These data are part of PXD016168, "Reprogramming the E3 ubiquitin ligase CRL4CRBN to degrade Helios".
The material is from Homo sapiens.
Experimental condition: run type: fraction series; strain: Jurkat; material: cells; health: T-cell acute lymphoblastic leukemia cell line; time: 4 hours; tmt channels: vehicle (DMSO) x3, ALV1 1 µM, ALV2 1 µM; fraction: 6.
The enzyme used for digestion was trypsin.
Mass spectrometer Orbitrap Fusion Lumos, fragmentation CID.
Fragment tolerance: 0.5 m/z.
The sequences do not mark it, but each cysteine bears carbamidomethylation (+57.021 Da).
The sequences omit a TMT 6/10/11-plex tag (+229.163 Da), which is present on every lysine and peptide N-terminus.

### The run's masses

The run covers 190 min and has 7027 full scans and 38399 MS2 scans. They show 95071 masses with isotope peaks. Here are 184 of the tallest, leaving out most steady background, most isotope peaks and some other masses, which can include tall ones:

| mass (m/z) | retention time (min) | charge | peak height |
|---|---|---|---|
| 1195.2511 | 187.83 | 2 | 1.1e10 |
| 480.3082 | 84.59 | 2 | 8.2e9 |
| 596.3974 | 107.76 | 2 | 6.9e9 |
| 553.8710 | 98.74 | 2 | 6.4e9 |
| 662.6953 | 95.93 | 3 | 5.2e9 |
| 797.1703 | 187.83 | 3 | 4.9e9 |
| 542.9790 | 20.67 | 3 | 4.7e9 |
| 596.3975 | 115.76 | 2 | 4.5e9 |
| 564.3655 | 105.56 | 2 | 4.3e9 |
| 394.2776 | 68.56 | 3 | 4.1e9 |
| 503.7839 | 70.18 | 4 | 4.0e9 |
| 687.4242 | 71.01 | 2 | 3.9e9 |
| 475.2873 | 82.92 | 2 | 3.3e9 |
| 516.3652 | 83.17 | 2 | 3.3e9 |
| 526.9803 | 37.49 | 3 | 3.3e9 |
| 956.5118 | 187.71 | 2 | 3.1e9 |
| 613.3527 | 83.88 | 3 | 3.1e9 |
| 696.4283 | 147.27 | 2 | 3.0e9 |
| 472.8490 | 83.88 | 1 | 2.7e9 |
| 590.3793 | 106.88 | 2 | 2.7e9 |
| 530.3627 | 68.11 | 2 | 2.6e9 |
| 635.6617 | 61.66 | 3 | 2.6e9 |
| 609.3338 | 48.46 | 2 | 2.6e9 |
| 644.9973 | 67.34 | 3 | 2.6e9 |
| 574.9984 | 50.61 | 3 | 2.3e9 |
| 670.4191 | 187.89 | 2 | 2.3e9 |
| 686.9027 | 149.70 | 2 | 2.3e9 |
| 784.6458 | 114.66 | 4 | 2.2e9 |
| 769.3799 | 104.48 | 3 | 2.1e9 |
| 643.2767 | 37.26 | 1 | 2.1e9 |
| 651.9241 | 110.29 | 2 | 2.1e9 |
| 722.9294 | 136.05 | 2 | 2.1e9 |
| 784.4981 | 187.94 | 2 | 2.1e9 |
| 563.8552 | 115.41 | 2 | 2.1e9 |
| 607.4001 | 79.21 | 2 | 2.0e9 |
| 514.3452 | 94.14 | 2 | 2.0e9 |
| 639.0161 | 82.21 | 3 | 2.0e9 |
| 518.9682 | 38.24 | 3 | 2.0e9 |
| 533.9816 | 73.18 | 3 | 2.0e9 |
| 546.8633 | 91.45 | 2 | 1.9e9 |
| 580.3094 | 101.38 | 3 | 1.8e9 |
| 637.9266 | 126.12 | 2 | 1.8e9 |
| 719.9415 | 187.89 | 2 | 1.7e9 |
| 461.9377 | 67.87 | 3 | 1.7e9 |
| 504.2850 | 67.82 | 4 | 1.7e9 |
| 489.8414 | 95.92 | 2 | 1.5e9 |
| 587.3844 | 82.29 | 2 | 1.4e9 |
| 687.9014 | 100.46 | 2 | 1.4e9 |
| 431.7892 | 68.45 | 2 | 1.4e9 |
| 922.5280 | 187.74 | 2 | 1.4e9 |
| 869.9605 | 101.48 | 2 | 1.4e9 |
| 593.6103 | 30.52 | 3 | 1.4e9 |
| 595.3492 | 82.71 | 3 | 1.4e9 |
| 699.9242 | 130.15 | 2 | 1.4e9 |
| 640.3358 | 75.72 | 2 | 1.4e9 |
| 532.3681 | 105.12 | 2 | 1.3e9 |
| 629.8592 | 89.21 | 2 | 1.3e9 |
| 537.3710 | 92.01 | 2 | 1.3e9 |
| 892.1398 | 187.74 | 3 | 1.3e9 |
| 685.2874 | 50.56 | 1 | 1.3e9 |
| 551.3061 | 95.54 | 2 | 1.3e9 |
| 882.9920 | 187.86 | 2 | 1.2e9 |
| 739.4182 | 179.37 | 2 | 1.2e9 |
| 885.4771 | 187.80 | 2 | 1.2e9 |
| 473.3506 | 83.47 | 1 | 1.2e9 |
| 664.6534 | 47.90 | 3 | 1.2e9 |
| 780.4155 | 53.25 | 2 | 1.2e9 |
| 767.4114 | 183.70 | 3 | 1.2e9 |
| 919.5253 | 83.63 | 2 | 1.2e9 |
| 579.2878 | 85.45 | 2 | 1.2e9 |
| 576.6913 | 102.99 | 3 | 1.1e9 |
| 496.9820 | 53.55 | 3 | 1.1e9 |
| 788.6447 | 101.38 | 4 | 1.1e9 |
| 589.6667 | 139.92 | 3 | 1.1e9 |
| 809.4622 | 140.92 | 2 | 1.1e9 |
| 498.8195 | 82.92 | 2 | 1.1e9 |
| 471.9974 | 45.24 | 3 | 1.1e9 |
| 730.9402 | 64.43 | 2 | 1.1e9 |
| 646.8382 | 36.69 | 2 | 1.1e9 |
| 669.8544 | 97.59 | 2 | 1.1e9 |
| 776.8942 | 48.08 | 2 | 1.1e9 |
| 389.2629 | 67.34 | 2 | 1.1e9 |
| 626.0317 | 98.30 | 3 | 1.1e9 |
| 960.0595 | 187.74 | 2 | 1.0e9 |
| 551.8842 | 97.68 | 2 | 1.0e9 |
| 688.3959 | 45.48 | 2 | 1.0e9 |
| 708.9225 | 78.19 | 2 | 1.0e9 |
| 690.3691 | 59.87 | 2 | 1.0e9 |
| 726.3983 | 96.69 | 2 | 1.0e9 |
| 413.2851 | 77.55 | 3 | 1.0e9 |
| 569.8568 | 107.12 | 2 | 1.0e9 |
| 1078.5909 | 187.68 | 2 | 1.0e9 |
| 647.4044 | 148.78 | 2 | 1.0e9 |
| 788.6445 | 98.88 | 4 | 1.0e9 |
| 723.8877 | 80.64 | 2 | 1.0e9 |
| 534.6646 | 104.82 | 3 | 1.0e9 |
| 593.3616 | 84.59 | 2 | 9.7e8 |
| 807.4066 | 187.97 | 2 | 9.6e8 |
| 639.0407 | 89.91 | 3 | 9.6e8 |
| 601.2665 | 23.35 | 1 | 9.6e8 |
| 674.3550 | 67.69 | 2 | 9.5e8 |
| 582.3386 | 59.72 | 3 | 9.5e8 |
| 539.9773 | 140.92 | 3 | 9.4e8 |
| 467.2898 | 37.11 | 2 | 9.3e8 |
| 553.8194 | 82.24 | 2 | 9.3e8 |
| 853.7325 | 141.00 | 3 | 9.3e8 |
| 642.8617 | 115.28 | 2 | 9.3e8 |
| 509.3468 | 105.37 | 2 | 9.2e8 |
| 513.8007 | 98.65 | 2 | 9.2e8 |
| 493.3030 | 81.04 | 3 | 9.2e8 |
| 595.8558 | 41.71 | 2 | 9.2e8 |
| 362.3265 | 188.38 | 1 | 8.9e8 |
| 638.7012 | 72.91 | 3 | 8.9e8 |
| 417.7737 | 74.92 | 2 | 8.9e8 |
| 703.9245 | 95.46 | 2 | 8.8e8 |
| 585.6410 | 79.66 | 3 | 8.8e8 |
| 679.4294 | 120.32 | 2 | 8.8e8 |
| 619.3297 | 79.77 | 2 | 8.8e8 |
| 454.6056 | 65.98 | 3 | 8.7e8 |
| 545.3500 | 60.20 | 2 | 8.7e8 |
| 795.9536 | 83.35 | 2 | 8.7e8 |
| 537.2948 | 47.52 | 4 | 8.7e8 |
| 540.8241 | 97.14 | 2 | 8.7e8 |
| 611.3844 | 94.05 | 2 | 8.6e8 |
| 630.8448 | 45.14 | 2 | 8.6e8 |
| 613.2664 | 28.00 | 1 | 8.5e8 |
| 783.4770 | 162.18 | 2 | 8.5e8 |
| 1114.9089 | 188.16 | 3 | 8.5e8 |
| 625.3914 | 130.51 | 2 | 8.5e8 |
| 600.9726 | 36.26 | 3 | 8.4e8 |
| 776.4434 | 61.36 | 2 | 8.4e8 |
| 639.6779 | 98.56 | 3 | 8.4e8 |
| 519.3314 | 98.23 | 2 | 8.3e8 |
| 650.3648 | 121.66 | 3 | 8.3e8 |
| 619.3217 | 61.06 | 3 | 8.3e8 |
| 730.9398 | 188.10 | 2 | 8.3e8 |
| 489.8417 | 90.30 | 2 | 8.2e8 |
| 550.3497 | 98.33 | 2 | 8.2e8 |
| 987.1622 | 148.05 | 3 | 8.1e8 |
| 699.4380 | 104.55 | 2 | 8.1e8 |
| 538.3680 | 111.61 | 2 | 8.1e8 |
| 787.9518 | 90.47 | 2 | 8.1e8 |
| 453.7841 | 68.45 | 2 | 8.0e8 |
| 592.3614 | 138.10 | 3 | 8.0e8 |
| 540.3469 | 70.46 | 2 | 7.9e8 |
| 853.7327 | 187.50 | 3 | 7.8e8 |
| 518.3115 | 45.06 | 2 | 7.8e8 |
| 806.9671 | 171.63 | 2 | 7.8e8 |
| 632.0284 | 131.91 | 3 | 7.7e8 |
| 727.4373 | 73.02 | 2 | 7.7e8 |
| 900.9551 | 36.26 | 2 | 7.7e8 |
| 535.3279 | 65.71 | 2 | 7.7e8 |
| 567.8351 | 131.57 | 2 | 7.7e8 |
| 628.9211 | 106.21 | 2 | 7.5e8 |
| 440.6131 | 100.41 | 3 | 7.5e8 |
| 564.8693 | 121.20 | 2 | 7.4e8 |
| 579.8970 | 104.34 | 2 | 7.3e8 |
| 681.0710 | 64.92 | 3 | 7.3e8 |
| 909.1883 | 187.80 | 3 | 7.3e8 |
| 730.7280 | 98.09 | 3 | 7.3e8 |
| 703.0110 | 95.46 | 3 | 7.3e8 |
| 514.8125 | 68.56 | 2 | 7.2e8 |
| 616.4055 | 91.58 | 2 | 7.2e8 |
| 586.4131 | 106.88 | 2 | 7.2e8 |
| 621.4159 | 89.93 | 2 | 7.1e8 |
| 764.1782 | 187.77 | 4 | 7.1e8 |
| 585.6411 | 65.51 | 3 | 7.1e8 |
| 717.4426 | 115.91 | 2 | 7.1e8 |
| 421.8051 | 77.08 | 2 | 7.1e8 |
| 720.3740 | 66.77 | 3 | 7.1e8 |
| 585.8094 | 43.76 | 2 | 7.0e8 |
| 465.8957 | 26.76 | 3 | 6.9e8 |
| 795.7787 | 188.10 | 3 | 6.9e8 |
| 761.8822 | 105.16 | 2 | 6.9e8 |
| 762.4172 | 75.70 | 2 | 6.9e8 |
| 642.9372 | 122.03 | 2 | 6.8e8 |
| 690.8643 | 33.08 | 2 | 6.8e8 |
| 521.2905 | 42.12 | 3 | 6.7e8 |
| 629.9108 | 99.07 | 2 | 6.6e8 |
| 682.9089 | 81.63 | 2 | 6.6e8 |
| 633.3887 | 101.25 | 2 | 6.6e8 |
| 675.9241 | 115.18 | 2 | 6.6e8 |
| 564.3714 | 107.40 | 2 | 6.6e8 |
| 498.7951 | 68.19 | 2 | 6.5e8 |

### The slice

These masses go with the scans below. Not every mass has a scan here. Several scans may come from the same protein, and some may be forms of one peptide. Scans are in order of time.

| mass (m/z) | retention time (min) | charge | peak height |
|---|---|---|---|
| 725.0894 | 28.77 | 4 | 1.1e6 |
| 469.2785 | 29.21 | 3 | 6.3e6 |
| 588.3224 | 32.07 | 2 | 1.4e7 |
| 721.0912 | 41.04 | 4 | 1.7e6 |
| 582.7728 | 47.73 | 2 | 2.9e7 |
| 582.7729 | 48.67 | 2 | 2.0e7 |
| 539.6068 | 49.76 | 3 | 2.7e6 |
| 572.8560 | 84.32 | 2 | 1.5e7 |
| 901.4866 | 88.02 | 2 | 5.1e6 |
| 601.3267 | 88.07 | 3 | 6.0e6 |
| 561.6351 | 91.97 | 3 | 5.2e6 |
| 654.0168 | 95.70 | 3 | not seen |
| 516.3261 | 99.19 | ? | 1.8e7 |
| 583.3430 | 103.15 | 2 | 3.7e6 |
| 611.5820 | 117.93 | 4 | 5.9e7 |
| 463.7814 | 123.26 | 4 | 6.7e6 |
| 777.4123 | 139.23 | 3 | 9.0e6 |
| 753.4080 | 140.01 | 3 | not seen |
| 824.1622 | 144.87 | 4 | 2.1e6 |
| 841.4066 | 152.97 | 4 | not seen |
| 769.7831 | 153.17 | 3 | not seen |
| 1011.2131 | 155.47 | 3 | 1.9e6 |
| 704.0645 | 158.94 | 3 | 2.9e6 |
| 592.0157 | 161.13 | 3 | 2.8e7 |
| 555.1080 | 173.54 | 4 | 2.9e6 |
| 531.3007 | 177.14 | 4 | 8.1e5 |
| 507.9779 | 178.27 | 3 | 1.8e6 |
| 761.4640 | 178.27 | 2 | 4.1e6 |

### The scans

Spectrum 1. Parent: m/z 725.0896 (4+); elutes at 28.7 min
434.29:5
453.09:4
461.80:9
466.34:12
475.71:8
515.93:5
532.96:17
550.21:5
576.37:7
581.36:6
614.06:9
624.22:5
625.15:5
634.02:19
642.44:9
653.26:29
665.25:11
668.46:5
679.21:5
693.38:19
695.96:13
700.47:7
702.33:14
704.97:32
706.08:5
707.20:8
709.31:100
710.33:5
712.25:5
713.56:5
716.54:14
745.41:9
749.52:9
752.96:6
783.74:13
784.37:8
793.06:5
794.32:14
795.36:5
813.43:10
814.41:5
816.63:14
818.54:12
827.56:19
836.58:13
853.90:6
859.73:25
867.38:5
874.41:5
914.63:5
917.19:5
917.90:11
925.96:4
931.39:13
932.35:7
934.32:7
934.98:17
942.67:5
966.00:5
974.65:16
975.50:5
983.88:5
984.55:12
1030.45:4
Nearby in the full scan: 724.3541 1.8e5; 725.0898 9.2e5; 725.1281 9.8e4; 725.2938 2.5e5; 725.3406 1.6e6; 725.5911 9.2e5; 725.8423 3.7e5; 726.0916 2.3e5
Possible peptides:
  VLAENGHNSDCASSPVVHEDVEM[Oxidation]R (confidence 99%)
Source protein: Probable E3 ubiquitin-protein ligase HERC1 (HERC1, Q15751)
Peak annotations: 550.21 y4 | 665.25 y5 | 794.32 y6 | 931.39 y7 | 466.34 y7++ | 1030.45 y8 | 614.06 y10++ | 974.65 y17++ | 642.44 b4 | 813.43 b6 | 532.96 b8++ | 634.02 b10++ | 749.52 b12++ | 793.06 b13++ | 836.58 b14++ | 702.33 b18+++ | 859.73 b22+++ | 704.97 b11-H2O++ | 827.56 b14-H2O++ | 783.74 b20+++ or b13-H2O++ | 816.63 y14++ or b21+++ | 814.41 b6 M+1 | 932.35 y7 M+1

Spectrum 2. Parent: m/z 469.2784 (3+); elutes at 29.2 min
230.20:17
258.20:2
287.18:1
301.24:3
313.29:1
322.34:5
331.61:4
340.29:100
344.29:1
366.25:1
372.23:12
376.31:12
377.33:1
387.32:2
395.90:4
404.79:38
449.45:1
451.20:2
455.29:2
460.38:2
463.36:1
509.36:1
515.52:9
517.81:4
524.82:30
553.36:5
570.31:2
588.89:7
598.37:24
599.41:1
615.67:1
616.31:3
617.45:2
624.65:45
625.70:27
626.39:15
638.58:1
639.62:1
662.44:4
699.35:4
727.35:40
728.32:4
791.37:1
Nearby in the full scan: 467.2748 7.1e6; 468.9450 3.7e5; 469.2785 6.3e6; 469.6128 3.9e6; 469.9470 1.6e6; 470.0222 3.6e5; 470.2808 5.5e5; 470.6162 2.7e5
Possible peptides:
  AAPEEFRK (confidence 99%)
Source protein: Immunoglobulin-binding protein 1 (IGBP1, P78318)
Peak annotations: 376.31 y1 | 340.29 y3++ | 404.79 y4++ | 517.81 y6++ | 553.36 y7++ | 301.24 b1 | 372.23 b2 | 598.37 b4 | 727.35 b5 | 662.44 y3-NH3 | 395.90 y4-H2O++ | 515.52 b7++ or y2-NH3 | 377.33 y1 M+1 | 599.41 b4 M+1 | 728.32 b5 M+1

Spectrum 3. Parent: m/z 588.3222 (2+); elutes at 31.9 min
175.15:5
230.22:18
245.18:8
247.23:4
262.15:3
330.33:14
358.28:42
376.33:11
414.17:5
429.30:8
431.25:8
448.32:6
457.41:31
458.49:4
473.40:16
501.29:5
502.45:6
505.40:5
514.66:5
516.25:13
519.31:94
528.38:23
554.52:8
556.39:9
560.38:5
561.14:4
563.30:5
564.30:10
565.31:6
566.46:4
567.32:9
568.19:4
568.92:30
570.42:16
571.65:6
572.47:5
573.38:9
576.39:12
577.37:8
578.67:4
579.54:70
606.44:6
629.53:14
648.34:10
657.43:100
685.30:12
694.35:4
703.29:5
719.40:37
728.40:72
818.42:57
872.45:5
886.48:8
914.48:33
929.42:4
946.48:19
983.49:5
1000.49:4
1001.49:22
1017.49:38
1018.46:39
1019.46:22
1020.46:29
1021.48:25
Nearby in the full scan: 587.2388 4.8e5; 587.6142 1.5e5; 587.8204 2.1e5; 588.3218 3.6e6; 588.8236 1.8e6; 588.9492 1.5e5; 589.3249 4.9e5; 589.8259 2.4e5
Possible peptides:
  QVAEAWSR (confidence 99%)
Source protein: Prolyl 3-hydroxylase OGFOD1 (OGFOD1, Q8N543)
Peak annotations: 175.15 y1 | 262.15 y2 | 448.32 y3 | 519.31 y4 | 648.34 y5 | 719.40 y6 | 818.42 y7 | 358.28 b1 | 457.41 b2 | 528.38 b3 | 657.43 b4 | 728.40 b5 | 914.48 b6 | 1001.49 b7 | 245.18 y2-NH3 | 431.25 y3-NH3 | 501.29 y4-H2O | 983.49 b7-H2O | 330.33 a1 | 429.30 a2 | 579.54 p-H2O++ | 458.49 b2 M+1

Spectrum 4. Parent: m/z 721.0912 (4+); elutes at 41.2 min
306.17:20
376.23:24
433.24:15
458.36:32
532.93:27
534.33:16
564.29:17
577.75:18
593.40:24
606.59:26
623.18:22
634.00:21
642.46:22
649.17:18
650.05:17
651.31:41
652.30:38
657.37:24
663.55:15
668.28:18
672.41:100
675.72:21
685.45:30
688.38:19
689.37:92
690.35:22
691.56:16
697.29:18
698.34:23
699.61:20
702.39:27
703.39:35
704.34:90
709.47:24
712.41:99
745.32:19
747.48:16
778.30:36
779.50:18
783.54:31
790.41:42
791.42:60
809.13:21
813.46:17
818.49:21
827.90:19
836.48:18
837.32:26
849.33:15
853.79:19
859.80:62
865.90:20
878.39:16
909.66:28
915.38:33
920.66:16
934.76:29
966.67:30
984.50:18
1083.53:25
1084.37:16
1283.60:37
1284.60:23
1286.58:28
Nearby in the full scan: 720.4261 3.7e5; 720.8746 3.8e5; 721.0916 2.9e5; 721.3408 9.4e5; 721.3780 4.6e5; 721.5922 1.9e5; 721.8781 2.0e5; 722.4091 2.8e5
Relative to scan 1, the neutral mass is about 15.99 Da lighter. The peaks in common include that scan's b4, b6, b8++, b10++, b14++ and b22+++. Shifted by that mass, divided by the ion's charge: scan 1's y4 to 534.33, y5 to 649.17, y6 to 778.30, y7 to 915.38, y7++ to 458.36.
Possible peptides:
  VLAENGHNSDCASSPVVHEDVEMR (confidence 99%)
Source protein: Probable E3 ubiquitin-protein ligase HERC1 (HERC1, Q15751)
Peak annotations: 306.17 y2 | 534.33 y4 | 649.17 y5 | 778.30 y6 | 915.38 y7 | 458.36 y7++ | 865.90 y15++ | 577.75 y15+++ | 909.66 y16++ | 966.67 y17++ | 709.47 y19+++ | 747.48 y20+++ | 790.41 y21+++ | 642.46 b4 | 813.46 b6 | 532.93 b8++ | 634.00 b10++ | 836.48 b14++ | 934.76 b16++ | 745.32 b19+++ | 783.54 b20+++ | 859.80 b22+++ | 779.50 y6 M+1

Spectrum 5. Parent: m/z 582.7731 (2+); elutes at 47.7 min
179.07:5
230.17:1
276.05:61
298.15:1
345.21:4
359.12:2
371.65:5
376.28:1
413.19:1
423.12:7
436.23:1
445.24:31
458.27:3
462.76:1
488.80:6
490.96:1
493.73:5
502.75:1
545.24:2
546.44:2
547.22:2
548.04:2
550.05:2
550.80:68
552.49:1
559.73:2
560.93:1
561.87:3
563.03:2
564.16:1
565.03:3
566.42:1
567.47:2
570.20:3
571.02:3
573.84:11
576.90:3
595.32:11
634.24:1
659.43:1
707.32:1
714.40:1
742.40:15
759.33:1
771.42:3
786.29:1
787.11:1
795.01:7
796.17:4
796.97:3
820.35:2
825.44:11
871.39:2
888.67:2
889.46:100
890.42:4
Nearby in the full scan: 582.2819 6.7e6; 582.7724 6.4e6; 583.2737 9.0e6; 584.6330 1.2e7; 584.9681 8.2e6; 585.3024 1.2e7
Possible peptides:
  DIHFM[Oxidation]PC (confidence 99%)
Source protein: Eukaryotic peptide chain release factor GTP-binding subunit ERF3A (GSPT1, P15170) (or a close relative)
Peak annotations: 179.07 y1 | 276.05 y2 | 423.12 y3 | 570.20 y4 | 345.21 b1 | 458.27 b2 | 595.32 b3 | 742.40 b4 | 371.65 b4++ | 889.46 b5 | 445.24 b5++ | 493.73 b6++ | 573.84 p-H2O++ | 890.42 b5 M+1

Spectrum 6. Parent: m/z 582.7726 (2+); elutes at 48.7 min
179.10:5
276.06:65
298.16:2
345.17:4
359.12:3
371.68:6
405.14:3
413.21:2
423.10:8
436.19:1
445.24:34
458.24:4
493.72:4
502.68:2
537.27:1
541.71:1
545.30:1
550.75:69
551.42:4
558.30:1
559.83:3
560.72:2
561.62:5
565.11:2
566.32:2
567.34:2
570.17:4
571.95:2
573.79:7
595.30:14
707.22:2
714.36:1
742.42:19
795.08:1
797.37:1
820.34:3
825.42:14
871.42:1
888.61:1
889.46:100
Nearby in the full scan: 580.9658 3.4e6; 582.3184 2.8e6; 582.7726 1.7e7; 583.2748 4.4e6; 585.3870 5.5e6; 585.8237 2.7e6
Same precursor as scan 5. Recurring here: scan 5's b4++, b5, b5++, b6++, y1, y2, y3 and y4.
Possible peptides:
  DIHFM[Oxidation]PC (confidence 99%)
Source protein: Eukaryotic peptide chain release factor GTP-binding subunit ERF3A (GSPT1, P15170) (or a close relative)
Peak annotations: 179.10 y1 | 276.06 y2 | 423.10 y3 | 570.17 y4 | 820.34 y6 | 345.17 b1 | 458.24 b2 | 595.30 b3 | 742.42 b4 | 371.68 b4++ | 889.46 b5 | 445.24 b5++ | 493.72 b6++ | 405.14 y3-H2O | 871.42 b5-H2O | 567.34 a3 | 573.79 p-H2O++

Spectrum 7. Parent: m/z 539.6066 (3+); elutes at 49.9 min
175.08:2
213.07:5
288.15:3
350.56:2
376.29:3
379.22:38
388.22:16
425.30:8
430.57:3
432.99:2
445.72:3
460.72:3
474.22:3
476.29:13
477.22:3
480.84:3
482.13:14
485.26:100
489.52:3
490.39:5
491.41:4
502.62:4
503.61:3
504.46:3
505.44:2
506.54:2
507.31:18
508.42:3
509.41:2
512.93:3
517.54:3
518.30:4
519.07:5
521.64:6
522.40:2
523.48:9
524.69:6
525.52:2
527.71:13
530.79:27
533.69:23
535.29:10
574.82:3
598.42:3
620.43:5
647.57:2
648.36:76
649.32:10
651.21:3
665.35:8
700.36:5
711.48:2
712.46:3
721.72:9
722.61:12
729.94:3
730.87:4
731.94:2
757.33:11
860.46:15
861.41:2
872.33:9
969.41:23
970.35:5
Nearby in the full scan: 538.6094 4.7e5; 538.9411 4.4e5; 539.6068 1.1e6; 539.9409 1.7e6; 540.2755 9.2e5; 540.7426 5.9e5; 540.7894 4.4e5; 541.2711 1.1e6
Possible peptides:
  SAFLPDGCDHLR (confidence 99%)
Source protein: Gem-associated protein 5 (GEMIN5, Q8TEQ6)
Peak annotations: 175.08 y1 | 288.15 y2 | 425.30 y3 | 700.36 y5 | 757.33 y6 | 379.22 y6++ | 872.33 y7 | 969.41 y8 | 485.26 y8++ | 388.22 b2 | 535.29 b3 | 648.36 b4 | 860.46 b6 | 665.35 b10++ | 721.72 b11++ | 476.29 y8-H2O++ | 507.31 a3 | 533.69 p-H2O+++ | 649.32 b4 M+1 | 861.41 b6 M+1 | 970.35 y8 M+1

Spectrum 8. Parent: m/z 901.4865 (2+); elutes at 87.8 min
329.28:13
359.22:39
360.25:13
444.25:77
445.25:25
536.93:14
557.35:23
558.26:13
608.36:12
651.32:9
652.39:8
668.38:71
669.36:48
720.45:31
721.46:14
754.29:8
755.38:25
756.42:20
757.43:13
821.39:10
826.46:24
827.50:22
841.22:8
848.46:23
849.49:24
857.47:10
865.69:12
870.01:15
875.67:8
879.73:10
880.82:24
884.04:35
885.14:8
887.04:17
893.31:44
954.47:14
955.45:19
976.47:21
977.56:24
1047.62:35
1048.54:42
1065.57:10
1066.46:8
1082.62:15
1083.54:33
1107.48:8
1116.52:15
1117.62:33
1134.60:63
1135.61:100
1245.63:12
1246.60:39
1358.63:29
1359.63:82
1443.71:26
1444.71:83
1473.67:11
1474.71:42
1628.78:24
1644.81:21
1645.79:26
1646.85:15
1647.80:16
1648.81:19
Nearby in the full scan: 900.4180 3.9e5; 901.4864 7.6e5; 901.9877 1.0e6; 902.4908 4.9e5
Possible peptides:
  VDLYQQASPPDALR (confidence 99%)
Source protein: Protein PRRC2A (PRRC2A, P48634)
Peak annotations: 359.22 y3 | 668.38 y6 | 755.38 y7 | 826.46 y8 | 954.47 y9 | 1082.62 y10 | 1245.63 y11 | 1358.63 y12 | 1473.67 y13 | 329.28 b1 | 444.25 b2 | 557.35 b3 | 720.45 b4 | 848.46 b5 | 976.47 b6 | 1047.62 b7 | 1134.60 b8 | 1443.71 b11 | 651.32 y6-NH3 | 1065.57 y10-NH3 | 1116.52 b8-H2O | 893.31 p-NH3++ | 360.25 y3 M+1 | 445.25 b2 M+1 | 721.46 b4 M+1 | 1066.46 y10-NH3 M+1

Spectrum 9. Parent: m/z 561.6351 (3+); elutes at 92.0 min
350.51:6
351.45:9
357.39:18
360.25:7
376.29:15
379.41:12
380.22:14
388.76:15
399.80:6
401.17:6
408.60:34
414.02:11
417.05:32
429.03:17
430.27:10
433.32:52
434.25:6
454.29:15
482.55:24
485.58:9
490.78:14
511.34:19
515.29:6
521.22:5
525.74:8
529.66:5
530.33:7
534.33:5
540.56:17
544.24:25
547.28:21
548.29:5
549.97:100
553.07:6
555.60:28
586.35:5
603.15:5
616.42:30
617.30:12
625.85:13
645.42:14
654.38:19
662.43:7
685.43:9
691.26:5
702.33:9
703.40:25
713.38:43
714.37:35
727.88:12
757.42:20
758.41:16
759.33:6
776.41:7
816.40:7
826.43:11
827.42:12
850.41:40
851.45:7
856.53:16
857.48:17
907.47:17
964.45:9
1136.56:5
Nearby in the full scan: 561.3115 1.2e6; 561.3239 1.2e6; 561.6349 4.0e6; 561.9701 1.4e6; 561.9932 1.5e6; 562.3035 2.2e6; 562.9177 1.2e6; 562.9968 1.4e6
Possible peptides:
  TVWSFGGGDNGK (confidence 99%)
Source protein: Probable E3 ubiquitin-protein ligase HERC1 (HERC1, Q15751)
Peak annotations: 376.29 y1 | 433.32 y2 | 547.28 y3 | 662.43 y4 | 360.25 y5++ | 776.41 y6 | 388.76 y6++ | 417.05 y7++ | 490.78 y8++ | 534.33 y9++ | 616.42 b3 | 703.40 b4 | 850.41 b5 | 907.47 b6 | 454.29 b6++ | 964.45 b7 | 511.34 b8++ | 1136.56 b9 | 625.85 b10++ | 654.38 b11++ | 530.33 y3-NH3 | 702.33 y5-NH3 | 816.40 y7-NH3 | 685.43 b4-H2O | 645.42 b11-H2O++ or y4-NH3 | 555.60 p-H2O+++ | 434.25 y2 M+1 | 548.29 y3 M+1 | 617.30 b3 M+1 | 851.45 b5 M+1

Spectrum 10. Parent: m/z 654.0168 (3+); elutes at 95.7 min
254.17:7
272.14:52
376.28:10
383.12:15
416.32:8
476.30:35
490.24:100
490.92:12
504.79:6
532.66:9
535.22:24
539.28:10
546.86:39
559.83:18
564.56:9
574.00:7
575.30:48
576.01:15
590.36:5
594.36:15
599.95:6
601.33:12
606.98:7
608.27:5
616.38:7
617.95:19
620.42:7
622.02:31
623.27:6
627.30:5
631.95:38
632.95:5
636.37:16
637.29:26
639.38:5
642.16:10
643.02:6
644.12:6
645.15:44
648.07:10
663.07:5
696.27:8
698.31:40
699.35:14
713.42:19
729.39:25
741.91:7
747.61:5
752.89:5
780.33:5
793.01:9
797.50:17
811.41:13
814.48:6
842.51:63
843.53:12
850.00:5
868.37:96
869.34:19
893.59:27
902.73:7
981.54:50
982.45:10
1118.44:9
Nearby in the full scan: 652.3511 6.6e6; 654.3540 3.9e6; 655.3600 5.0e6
Possible peptides:
  ELEQLHLGLYGTSDR (confidence 99%)
Source protein: F-box/LRR-repeat protein 6 (FBXL6, Q8N531)
Peak annotations: 535.22 y5 | 698.31 y6 | 811.41 y7 | 868.37 y8 | 981.54 y9 | 1118.44 y10 | 559.83 y10++ | 616.38 y11++ | 601.33 b3 | 729.39 b4 | 842.51 b5 | 490.24 b6++ | 546.86 b7++ | 575.30 b8++ | 631.95 b9++ | 713.42 b10++ | 741.91 b11++ | 893.59 b14++ | 272.14 y2-H2O | 814.48 a5 | 648.07 p-H2O+++ | 699.35 y6 M+1 | 843.53 b5 M+1 | 869.34 y8 M+1 | 982.45 y9 M+1

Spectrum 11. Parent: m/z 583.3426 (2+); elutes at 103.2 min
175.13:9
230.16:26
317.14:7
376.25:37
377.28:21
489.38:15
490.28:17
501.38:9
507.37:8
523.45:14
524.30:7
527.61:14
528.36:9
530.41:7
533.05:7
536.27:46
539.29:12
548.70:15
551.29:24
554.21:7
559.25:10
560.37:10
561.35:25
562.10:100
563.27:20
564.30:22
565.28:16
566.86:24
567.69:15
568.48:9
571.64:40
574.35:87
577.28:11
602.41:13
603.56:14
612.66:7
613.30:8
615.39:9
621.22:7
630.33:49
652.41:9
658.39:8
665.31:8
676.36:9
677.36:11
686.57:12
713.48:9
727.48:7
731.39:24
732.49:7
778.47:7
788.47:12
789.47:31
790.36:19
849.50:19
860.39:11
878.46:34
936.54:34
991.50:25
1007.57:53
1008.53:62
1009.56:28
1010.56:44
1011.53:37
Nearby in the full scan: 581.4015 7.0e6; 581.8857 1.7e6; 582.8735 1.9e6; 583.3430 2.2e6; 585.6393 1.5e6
Possible peptides:
  SALETFLR (confidence 99%)
Source protein: Histone-lysine N-methyltransferase KMT5C (KMT5C, Q86Y97)
Peak annotations: 175.13 y1 | 536.27 y4 | 665.31 y5 | 778.47 y6 | 849.50 y7 | 317.14 b1 | 501.38 b3 | 630.33 b4 | 731.39 b5 | 878.46 b6 | 991.50 b7 | 860.39 b6-H2O | 574.35 p-H2O++ | 732.49 b5 M+1

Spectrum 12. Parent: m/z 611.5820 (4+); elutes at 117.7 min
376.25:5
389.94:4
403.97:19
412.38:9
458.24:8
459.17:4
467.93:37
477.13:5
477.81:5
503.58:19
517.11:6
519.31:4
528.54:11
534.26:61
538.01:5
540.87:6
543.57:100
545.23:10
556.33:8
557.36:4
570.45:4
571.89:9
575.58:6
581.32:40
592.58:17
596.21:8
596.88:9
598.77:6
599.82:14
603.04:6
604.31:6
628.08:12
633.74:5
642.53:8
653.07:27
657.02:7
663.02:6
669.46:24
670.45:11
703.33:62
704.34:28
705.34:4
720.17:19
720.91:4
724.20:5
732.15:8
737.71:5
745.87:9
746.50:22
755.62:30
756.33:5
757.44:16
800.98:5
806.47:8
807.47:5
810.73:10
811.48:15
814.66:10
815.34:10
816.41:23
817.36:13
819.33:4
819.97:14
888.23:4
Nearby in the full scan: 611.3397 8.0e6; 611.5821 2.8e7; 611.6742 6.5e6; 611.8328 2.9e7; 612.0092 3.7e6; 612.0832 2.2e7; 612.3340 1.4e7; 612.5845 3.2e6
Possible peptides:
  NVLLHQAGEIWHISASPADR (confidence 99%)
Source protein: EARP and GARP complex-interacting protein 1 (EIPR1, Q53HC9)
Peak annotations: 458.24 y4 | 545.23 y5 | 703.33 y7 | 816.41 y8 | 570.45 y10++ | 720.17 y13++ | 755.62 y14++ | 592.58 y16+++ | 556.33 b3 | 669.46 b4 | 806.47 b5 | 403.97 b5++ | 467.93 b6++ | 503.58 b7++ | 653.07 b10++ | 745.87 b11++ | 814.66 b12++ | 543.57 b12+++ | 581.32 b13+++ | 557.36 b3 M+1 | 670.45 b4 M+1 | 704.34 y7 M+1 | 807.47 b5 M+1 | 817.36 y8 M+1

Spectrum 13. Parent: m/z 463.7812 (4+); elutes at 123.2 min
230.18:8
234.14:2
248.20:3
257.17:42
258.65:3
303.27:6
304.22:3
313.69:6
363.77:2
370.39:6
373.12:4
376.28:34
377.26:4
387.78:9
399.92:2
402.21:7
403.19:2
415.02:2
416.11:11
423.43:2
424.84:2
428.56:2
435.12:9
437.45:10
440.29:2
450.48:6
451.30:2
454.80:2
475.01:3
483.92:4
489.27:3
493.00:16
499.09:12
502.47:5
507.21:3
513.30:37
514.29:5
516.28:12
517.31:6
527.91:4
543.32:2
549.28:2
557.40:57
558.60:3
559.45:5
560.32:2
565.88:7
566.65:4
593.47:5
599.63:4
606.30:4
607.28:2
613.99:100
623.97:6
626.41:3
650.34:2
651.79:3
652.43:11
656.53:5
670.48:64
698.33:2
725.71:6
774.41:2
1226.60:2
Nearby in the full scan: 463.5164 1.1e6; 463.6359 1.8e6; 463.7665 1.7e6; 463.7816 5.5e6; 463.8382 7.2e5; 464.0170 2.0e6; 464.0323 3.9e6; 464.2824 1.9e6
Possible peptides:
  RAPLMWELIHK (confidence 99%)
Source protein: 12S rRNA N(4)-cytidine methyltransferase METTL15 (METTL15, A6NJ78)
Peak annotations: 376.28 y1 | 513.30 y2 | 257.17 y2++ | 626.41 y3 | 313.69 y3++ | 370.39 y4++ | 435.12 y5++ | 527.91 y6++ | 593.47 y7++ | 399.92 b5++ | 493.00 b6++ | 557.40 b7++ | 1226.60 b8 | 613.99 b8++ | 670.48 b9++ | 440.29 b2-NH3 | 377.26 y1 M+1 | 514.29 y2 M+1

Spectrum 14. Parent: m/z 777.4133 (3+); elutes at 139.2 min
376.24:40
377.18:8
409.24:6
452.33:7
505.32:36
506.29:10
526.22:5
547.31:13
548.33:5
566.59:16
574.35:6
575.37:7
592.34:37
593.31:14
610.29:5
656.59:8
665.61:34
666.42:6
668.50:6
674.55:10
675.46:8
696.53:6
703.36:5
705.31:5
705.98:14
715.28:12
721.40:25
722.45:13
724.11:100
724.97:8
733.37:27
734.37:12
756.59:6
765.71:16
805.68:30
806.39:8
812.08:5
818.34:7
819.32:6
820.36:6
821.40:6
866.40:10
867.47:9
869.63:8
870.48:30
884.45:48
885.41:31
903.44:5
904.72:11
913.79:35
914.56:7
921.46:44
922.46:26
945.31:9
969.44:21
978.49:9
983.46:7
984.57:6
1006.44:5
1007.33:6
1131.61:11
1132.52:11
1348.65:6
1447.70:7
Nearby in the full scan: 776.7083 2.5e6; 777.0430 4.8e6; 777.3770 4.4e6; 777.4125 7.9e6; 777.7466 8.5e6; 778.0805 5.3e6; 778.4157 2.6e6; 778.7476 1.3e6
Possible peptides:
  SMVSVSTPISEVYESEK (confidence 99%)
Source protein: Microtubule-associated protein 1 light chain 3 beta 2 (MAP1LC3B2, A6NCE7) (or a close relative)
Peak annotations: 376.24 y1 | 505.32 y2 | 592.34 y3 | 721.40 y4 | 884.45 y5 | 983.46 y6 | 547.31 b3 | 733.37 b5 | 820.36 b6 | 921.46 b7 | 1131.61 b9 | 566.59 b9++ | 674.55 b11++ | 724.11 b12++ | 805.68 b13++ | 913.79 b15++ | 574.35 y3-H2O | 575.37 y3-NH3 | 703.36 y4-H2O | 866.40 y5-H2O | 696.53 y10-H2O++ | 903.44 b7-H2O | 665.61 b11-H2O++ | 904.72 b15-H2O++ | 969.44 b16-H2O++ or b16-NH3++ | 377.18 y1 M+1 | 506.29 y2 M+1 | 548.33 b3 M+1 | 593.31 y3 M+1 | 722.45 y4 M+1 | 734.37 b5 M+1 | 885.41 y5 M+1 | 922.46 b7 M+1

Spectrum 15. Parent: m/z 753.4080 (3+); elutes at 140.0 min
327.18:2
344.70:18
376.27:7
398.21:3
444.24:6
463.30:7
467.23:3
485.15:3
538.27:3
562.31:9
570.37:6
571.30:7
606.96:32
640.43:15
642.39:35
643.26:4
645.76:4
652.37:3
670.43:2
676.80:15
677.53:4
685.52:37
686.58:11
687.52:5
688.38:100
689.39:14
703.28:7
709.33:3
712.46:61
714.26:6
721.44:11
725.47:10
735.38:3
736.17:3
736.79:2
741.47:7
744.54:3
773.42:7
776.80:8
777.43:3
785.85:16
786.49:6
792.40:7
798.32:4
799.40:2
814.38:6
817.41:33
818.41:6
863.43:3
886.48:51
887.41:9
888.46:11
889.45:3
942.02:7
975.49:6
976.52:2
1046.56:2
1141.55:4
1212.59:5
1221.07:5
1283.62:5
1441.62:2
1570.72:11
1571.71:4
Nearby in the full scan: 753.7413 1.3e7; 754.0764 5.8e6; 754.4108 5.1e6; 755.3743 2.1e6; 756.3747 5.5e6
Possible peptides:
  DWELLPSAAASAEPQSK (confidence 99%)
Source protein: Protein PRRC2A (PRRC2A, P48634)
Peak annotations: 376.27 y1 | 463.30 y2 | 688.38 y4 | 344.70 y4++ | 817.41 y5 | 888.46 y6 | 975.49 y7 | 1046.56 y8 | 773.42 b4 | 886.48 b5 | 1141.55 b8 | 571.30 b8++ | 1212.59 b9 | 606.96 b9++ | 1283.62 b10 | 642.39 b10++ | 685.52 b11++ | 1441.62 b12 | 721.44 b12++ | 1570.72 b13 | 785.85 b13++ | 942.02 b16++ | 670.43 y4-H2O | 562.31 b8-H2O++ | 676.80 b11-H2O++ | 712.46 b12-H2O++ | 689.39 y4 M+1 | 818.41 y5 M+1 | 887.41 b5 M+1 | 976.52 y7 M+1 | 1571.71 b13 M+1

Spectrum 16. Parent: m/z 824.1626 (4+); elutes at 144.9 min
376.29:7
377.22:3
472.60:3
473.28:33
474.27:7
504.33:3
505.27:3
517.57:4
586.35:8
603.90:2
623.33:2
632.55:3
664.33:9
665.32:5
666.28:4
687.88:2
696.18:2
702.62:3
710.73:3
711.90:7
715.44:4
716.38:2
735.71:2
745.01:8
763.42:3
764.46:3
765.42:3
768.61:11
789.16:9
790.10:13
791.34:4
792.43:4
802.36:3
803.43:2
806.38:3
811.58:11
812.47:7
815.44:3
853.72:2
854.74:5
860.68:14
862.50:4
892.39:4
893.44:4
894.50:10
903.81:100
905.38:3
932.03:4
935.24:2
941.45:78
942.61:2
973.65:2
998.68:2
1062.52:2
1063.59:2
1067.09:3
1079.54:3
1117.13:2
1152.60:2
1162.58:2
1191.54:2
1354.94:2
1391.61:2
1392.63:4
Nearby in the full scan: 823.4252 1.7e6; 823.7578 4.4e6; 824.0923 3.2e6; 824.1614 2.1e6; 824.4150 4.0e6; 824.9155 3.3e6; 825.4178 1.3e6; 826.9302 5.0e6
Possible peptides:
  EHFINYLTQCHCYHVAEFELPK (confidence 99%)
Source protein: Immunoglobulin-binding protein 1 (IGBP1, P78318)
Peak annotations: 376.29 y1 | 473.28 y2 | 586.35 y3 | 715.44 y4 | 862.50 y5 | 1062.52 y7 | 1067.09 b14++ | 860.68 b18+++ | 903.81 b19+++ | 941.45 b20+++ | 768.61 b10++ or b16+++ | 811.58 y11++ or b17+++ | 377.22 y1 M+1 | 474.27 y2 M+1 | 716.38 y4 M+1

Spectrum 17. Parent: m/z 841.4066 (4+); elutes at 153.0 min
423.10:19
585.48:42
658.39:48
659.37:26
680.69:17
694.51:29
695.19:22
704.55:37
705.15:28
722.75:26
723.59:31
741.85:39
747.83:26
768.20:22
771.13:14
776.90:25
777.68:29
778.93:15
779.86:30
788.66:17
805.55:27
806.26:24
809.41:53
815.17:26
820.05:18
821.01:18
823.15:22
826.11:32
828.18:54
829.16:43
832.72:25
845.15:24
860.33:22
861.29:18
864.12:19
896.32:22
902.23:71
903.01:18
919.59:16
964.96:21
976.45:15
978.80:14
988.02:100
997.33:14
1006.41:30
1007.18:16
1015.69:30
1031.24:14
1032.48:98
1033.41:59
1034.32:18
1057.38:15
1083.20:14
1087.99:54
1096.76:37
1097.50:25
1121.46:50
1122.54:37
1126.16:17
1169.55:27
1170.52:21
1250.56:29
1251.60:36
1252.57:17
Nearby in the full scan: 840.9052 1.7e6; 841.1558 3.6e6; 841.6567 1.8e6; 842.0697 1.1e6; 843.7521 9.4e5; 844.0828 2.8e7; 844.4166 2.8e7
Possible peptides: unidentified

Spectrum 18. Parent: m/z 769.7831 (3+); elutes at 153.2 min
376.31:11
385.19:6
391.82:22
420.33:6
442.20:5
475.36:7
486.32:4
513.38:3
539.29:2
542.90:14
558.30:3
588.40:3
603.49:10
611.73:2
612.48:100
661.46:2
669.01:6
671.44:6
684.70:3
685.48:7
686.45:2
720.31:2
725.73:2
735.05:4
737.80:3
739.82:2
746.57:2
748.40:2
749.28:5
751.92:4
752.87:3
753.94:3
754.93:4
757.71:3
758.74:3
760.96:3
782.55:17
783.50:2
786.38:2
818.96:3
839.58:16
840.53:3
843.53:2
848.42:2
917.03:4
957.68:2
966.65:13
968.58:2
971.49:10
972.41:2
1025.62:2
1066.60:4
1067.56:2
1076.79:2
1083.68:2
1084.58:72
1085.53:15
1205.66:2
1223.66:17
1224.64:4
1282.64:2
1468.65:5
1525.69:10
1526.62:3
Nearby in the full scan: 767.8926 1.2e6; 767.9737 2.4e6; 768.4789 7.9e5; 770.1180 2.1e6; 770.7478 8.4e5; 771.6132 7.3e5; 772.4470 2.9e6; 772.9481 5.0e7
Possible peptides:
  TLNIN[Deamidated]GQIPTGEGPPLVK (confidence 98%)
Source protein: Protein 4.1 (EPB41, P11171)
Peak annotations: 376.31 y1 | 475.36 y2 | 588.40 y3 | 685.48 y4 | 782.55 y5 | 391.82 y5++ | 839.58 y6 | 420.33 y6++ | 968.58 y7 | 1025.62 y8 | 513.38 y8++ | 1223.66 y10 | 612.48 y10++ | 669.01 y11++ | 818.96 y14++ | 558.30 b3 | 671.44 b4 | 843.53 b6 | 971.49 b7 | 1084.58 b8 | 542.90 b8++ | 1282.64 b10 | 1468.65 b12 | 735.05 b12++ | 1525.69 b13 | 917.03 b16++ | 966.65 b17++ | 603.49 y10-H2O++ | 1066.60 b8-H2O | 957.68 b17-H2O++ | 686.45 y4 M+1 | 783.50 y5 M+1 | 840.53 y6 M+1 | 972.41 b7 M+1 | 1085.53 b8 M+1 | 1224.64 y10 M+1 | 1526.62 b13 M+1

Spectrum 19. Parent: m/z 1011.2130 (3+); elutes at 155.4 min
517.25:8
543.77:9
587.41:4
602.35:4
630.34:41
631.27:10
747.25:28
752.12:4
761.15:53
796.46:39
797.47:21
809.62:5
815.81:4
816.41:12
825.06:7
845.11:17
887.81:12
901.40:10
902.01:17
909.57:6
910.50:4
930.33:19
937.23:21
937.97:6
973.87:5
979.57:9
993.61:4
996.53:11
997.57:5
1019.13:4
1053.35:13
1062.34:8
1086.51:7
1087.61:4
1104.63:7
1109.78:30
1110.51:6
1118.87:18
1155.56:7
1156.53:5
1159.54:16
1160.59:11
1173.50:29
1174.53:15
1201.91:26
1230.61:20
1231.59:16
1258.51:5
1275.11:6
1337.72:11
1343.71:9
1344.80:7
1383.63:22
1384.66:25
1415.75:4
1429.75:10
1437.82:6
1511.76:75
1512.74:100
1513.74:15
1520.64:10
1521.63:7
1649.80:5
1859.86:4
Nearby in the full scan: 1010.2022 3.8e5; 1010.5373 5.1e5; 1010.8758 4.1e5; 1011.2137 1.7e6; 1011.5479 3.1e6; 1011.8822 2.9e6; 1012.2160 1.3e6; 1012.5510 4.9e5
Possible peptides:
  ESALPCQASPLHPALAYSLPQSPIVR (confidence 99%)
Source protein: Glycosylated lysosomal membrane protein (GLMP, Q8WWB7)
Peak annotations: 796.46 y7 | 909.57 y8 | 996.53 y9 | 1159.54 y10 | 1230.61 y11 | 1343.71 y12 | 1511.76 y14 | 825.06 y15++ | 930.33 y17++ | 1201.91 y22++ | 517.25 b3 | 630.34 b4 | 1086.51 b8 | 543.77 b8++ | 1173.50 b9 | 1383.63 b11 | 1520.64 b12 | 761.15 b12++ | 809.62 b13++ | 845.11 b14++ | 901.40 b15++ | 937.23 b16++ | 1118.87 b19++ | 1275.11 b22++ | 1429.75 b25++ | 979.57 y9-NH3 | 815.81 y15-H2O++ | 1155.56 b9-H2O | 1109.78 b19-H2O++ | 602.35 a4 | 631.27 b4 M+1 | 797.47 y7 M+1 | 910.50 y8 M+1 | 997.57 y9 M+1 | 1087.61 b8 M+1 | 1160.59 y10 M+1 | 1174.53 b9 M+1 | 1231.59 y11 M+1 | 1344.80 y12 M+1 | 1521.63 b12 M+1

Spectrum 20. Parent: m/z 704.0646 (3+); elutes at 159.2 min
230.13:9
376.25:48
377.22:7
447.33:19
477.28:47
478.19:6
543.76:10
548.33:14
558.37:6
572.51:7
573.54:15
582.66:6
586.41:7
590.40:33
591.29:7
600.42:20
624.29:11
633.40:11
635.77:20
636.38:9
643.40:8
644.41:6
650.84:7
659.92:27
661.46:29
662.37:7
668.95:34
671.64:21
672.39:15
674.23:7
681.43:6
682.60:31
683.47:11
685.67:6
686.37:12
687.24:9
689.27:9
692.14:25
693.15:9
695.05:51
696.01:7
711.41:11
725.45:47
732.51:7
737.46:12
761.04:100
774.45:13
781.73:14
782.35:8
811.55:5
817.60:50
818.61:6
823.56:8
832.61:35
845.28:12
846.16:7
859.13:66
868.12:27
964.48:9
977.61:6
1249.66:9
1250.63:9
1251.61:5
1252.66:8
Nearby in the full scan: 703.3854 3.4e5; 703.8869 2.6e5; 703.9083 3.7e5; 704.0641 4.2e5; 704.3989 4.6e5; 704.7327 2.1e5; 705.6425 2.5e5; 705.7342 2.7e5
Possible peptides:
  YAHMIN[Deamidated]GFTALALTK (confidence 75%)
  something else (confidence 25%)
Source protein: Adenylosuccinate synthetase isozyme 2 (ADSS2, P30520), if the peptide is right
Peak annotations: 376.25 y1 | 477.28 y2 | 590.40 y3 | 661.46 y4 | 774.45 y5 | 732.51 b4 | 582.66 b8++ | 668.95 b10++ | 725.45 b11++ | 761.04 b12++ | 817.60 b13++ | 868.12 b14++ | 643.40 y4-H2O | 659.92 b10-H2O++ | 624.29 b9-H2O++ or y10-H2O++ | 633.40 b9++ or y10++ | 859.13 b14-H2O++ or y14++ | 377.22 y1 M+1 | 478.19 y2 M+1 | 591.29 y3 M+1 | 662.37 y4 M+1

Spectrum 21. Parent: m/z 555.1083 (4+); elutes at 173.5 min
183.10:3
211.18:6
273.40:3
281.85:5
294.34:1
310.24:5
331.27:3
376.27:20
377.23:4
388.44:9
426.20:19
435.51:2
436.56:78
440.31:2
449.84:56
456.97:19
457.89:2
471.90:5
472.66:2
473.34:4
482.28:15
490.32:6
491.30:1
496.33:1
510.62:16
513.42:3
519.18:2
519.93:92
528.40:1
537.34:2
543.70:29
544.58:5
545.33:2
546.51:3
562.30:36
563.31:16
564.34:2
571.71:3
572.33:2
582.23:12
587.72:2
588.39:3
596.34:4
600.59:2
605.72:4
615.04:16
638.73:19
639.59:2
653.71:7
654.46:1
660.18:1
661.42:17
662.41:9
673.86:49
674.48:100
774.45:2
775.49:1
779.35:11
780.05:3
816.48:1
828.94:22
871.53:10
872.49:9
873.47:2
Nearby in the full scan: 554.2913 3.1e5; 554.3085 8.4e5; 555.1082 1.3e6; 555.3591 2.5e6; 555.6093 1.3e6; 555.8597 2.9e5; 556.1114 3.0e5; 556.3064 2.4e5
Possible peptides:
  KPLDLHLAPLVWK (confidence 99%)
Source protein: Probable E3 ubiquitin-protein ligase HERC1 (HERC1, Q15751)
Peak annotations: 376.27 y1 | 562.30 y2 | 281.85 y2++ | 661.42 y3 | 331.27 y3++ | 774.45 y4 | 871.53 y5 | 471.90 y6++ | 653.71 y9++ | 456.97 b4++ | 513.42 b5++ | 582.23 b6++ | 638.73 b7++ | 426.20 b7+++ | 673.86 b8++ | 449.84 b8+++ | 482.28 b9+++ | 519.93 b10+++ | 828.94 b11++ | 615.04 b12+++ | 779.35 b10++ or b3-H2O | 377.23 y1 M+1 | 563.31 y2 M+1 | 662.41 y3 M+1 | 775.49 y4 M+1

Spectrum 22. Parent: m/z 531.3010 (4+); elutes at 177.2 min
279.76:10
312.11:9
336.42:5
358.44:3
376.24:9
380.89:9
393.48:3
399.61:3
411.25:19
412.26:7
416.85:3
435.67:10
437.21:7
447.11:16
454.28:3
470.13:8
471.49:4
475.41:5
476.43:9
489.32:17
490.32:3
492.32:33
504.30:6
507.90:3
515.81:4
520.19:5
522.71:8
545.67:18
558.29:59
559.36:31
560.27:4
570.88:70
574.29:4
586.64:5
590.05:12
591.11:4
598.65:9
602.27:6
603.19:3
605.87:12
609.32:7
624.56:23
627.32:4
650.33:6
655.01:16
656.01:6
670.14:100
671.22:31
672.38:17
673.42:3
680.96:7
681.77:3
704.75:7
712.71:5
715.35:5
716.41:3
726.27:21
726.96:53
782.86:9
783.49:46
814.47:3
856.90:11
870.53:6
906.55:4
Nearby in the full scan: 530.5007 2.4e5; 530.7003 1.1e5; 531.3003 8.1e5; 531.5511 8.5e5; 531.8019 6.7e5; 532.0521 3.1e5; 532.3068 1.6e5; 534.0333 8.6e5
Possible peptides:
  SGDLLVHLNCLLFVHR (confidence 99%)
Source protein: Centromere protein W (CENPW, Q5EE01)
Peak annotations: 312.11 y2 | 411.25 y3 | 558.29 y4 | 279.76 y4++ | 655.01 y10++ | 470.13 y11+++ | 545.67 y13+++ | 489.32 b3 | 602.27 b4 | 715.35 b5 | 814.47 b6 | 476.43 b7++ | 590.05 b9++ | 670.14 b10++ | 726.27 b11++ | 782.86 b12++ | 856.90 b13++ | 412.26 y3 M+1 | 490.32 b3 M+1 | 603.19 b4 M+1 | 716.41 b5 M+1

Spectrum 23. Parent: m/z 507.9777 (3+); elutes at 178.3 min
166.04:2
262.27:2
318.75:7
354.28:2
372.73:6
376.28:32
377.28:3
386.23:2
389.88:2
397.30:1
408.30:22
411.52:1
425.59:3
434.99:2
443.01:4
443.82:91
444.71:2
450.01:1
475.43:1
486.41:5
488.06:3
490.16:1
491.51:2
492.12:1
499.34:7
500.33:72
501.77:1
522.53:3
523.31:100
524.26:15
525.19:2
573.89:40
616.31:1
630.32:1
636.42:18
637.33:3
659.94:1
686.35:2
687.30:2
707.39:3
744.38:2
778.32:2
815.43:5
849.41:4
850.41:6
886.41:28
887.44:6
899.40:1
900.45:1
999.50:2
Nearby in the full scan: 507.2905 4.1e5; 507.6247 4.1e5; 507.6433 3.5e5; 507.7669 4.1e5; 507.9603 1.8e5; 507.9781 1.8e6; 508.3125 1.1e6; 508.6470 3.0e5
Possible peptides:
  ISWQAAIFK (confidence 99%)
Source protein: Phosphatidylinositol 4-kinase alpha (PI4KA, P42356) (or a close relative)
Peak annotations: 376.28 y1 | 523.31 y2 | 262.27 y2++ | 636.42 y3 | 318.75 y3++ | 707.39 y4 | 354.28 y4++ | 744.38 b4 | 372.73 b4++ | 815.43 b5 | 408.30 b5++ | 886.41 b6 | 443.82 b6++ | 999.50 b7 | 500.33 b7++ | 573.89 b8++ | 377.28 y1 M+1 | 524.26 y2 M+1 | 637.33 y3 M+1 | 887.44 b6 M+1

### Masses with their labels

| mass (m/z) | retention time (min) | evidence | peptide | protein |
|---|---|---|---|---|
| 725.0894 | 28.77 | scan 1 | VLAENGHNSDCASSPVVHEDVEM[Oxidation]R | HERC1 |
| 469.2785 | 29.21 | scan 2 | AAPEEFRK | IGBP1 |
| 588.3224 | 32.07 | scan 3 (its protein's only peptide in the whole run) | QVAEAWSR | OGFOD1 (rests on one peptide) |
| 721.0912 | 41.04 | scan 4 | VLAENGHNSDCASSPVVHEDVEMR | HERC1 |
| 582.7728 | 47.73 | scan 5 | DIHFM[Oxidation]PC | GSPT1 (or a close relative) |
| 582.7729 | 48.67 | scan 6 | DIHFM[Oxidation]PC | GSPT1 (or a close relative) |
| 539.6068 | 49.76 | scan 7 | SAFLPDGCDHLR | GEMIN5 |
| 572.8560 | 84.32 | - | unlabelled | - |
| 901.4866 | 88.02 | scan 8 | VDLYQQASPPDALR | PRRC2A |
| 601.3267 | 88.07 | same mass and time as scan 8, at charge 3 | VDLYQQASPPDALR | PRRC2A |
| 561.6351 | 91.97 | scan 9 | TVWSFGGGDNGK | HERC1 |
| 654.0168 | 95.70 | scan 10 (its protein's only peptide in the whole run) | ELEQLHLGLYGTSDR | FBXL6 (rests on one peptide) |
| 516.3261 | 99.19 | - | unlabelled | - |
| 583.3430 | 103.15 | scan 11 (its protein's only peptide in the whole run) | SALETFLR | KMT5C (rests on one peptide) |
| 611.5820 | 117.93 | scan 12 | NVLLHQAGEIWHISASPADR | EIPR1 |
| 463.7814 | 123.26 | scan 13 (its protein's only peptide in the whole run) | RAPLMWELIHK | METTL15 (rests on one peptide) |
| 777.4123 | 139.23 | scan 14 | SMVSVSTPISEVYESEK | MAP1LC3B2 (or a close relative) |
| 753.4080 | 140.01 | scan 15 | DWELLPSAAASAEPQSK | PRRC2A |
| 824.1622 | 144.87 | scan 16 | EHFINYLTQCHCYHVAEFELPK | IGBP1 |
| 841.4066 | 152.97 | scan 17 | unlabelled | - |
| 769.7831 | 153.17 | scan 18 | TLNIN[Deamidated]GQIPTGEGPPLVK | EPB41 |
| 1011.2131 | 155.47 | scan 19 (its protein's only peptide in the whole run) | ESALPCQASPLHPALAYSLPQSPIVR | GLMP (rests on one peptide) |
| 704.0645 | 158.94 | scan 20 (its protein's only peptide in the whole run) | YAHMIN[Deamidated]GFTALALTK (uncertain) | ADSS2, if the peptide is right (rests on one peptide) |
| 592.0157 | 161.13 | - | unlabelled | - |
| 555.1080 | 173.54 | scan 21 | KPLDLHLAPLVWK | HERC1 |
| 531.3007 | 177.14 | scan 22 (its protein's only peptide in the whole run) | SGDLLVHLNCLLFVHR | CENPW (rests on one peptide) |
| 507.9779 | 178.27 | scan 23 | ISWQAAIFK | PI4KA (or a close relative) |
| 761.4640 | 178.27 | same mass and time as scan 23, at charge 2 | ISWQAAIFK | PI4KA (or a close relative) |

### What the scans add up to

- Scans 1, 4, 9 and 21: 3 peptides of Probable E3 ubiquitin-protein ligase HERC1 (HERC1, Q15751). These scans cover residues 582-593, 2537-2560 and 4594-4606 of its 4861 residues.
- Scans 2 and 16: 2 peptides of Immunoglobulin-binding protein 1 (IGBP1, P78318). These scans cover residues 107-128 and 288-295 of its 339 residues.
- Scans 8 and 15: 2 peptides of Protein PRRC2A (PRRC2A, P48634). These scans cover residues 1798-1814 and 2106-2119 of its 2157 residues.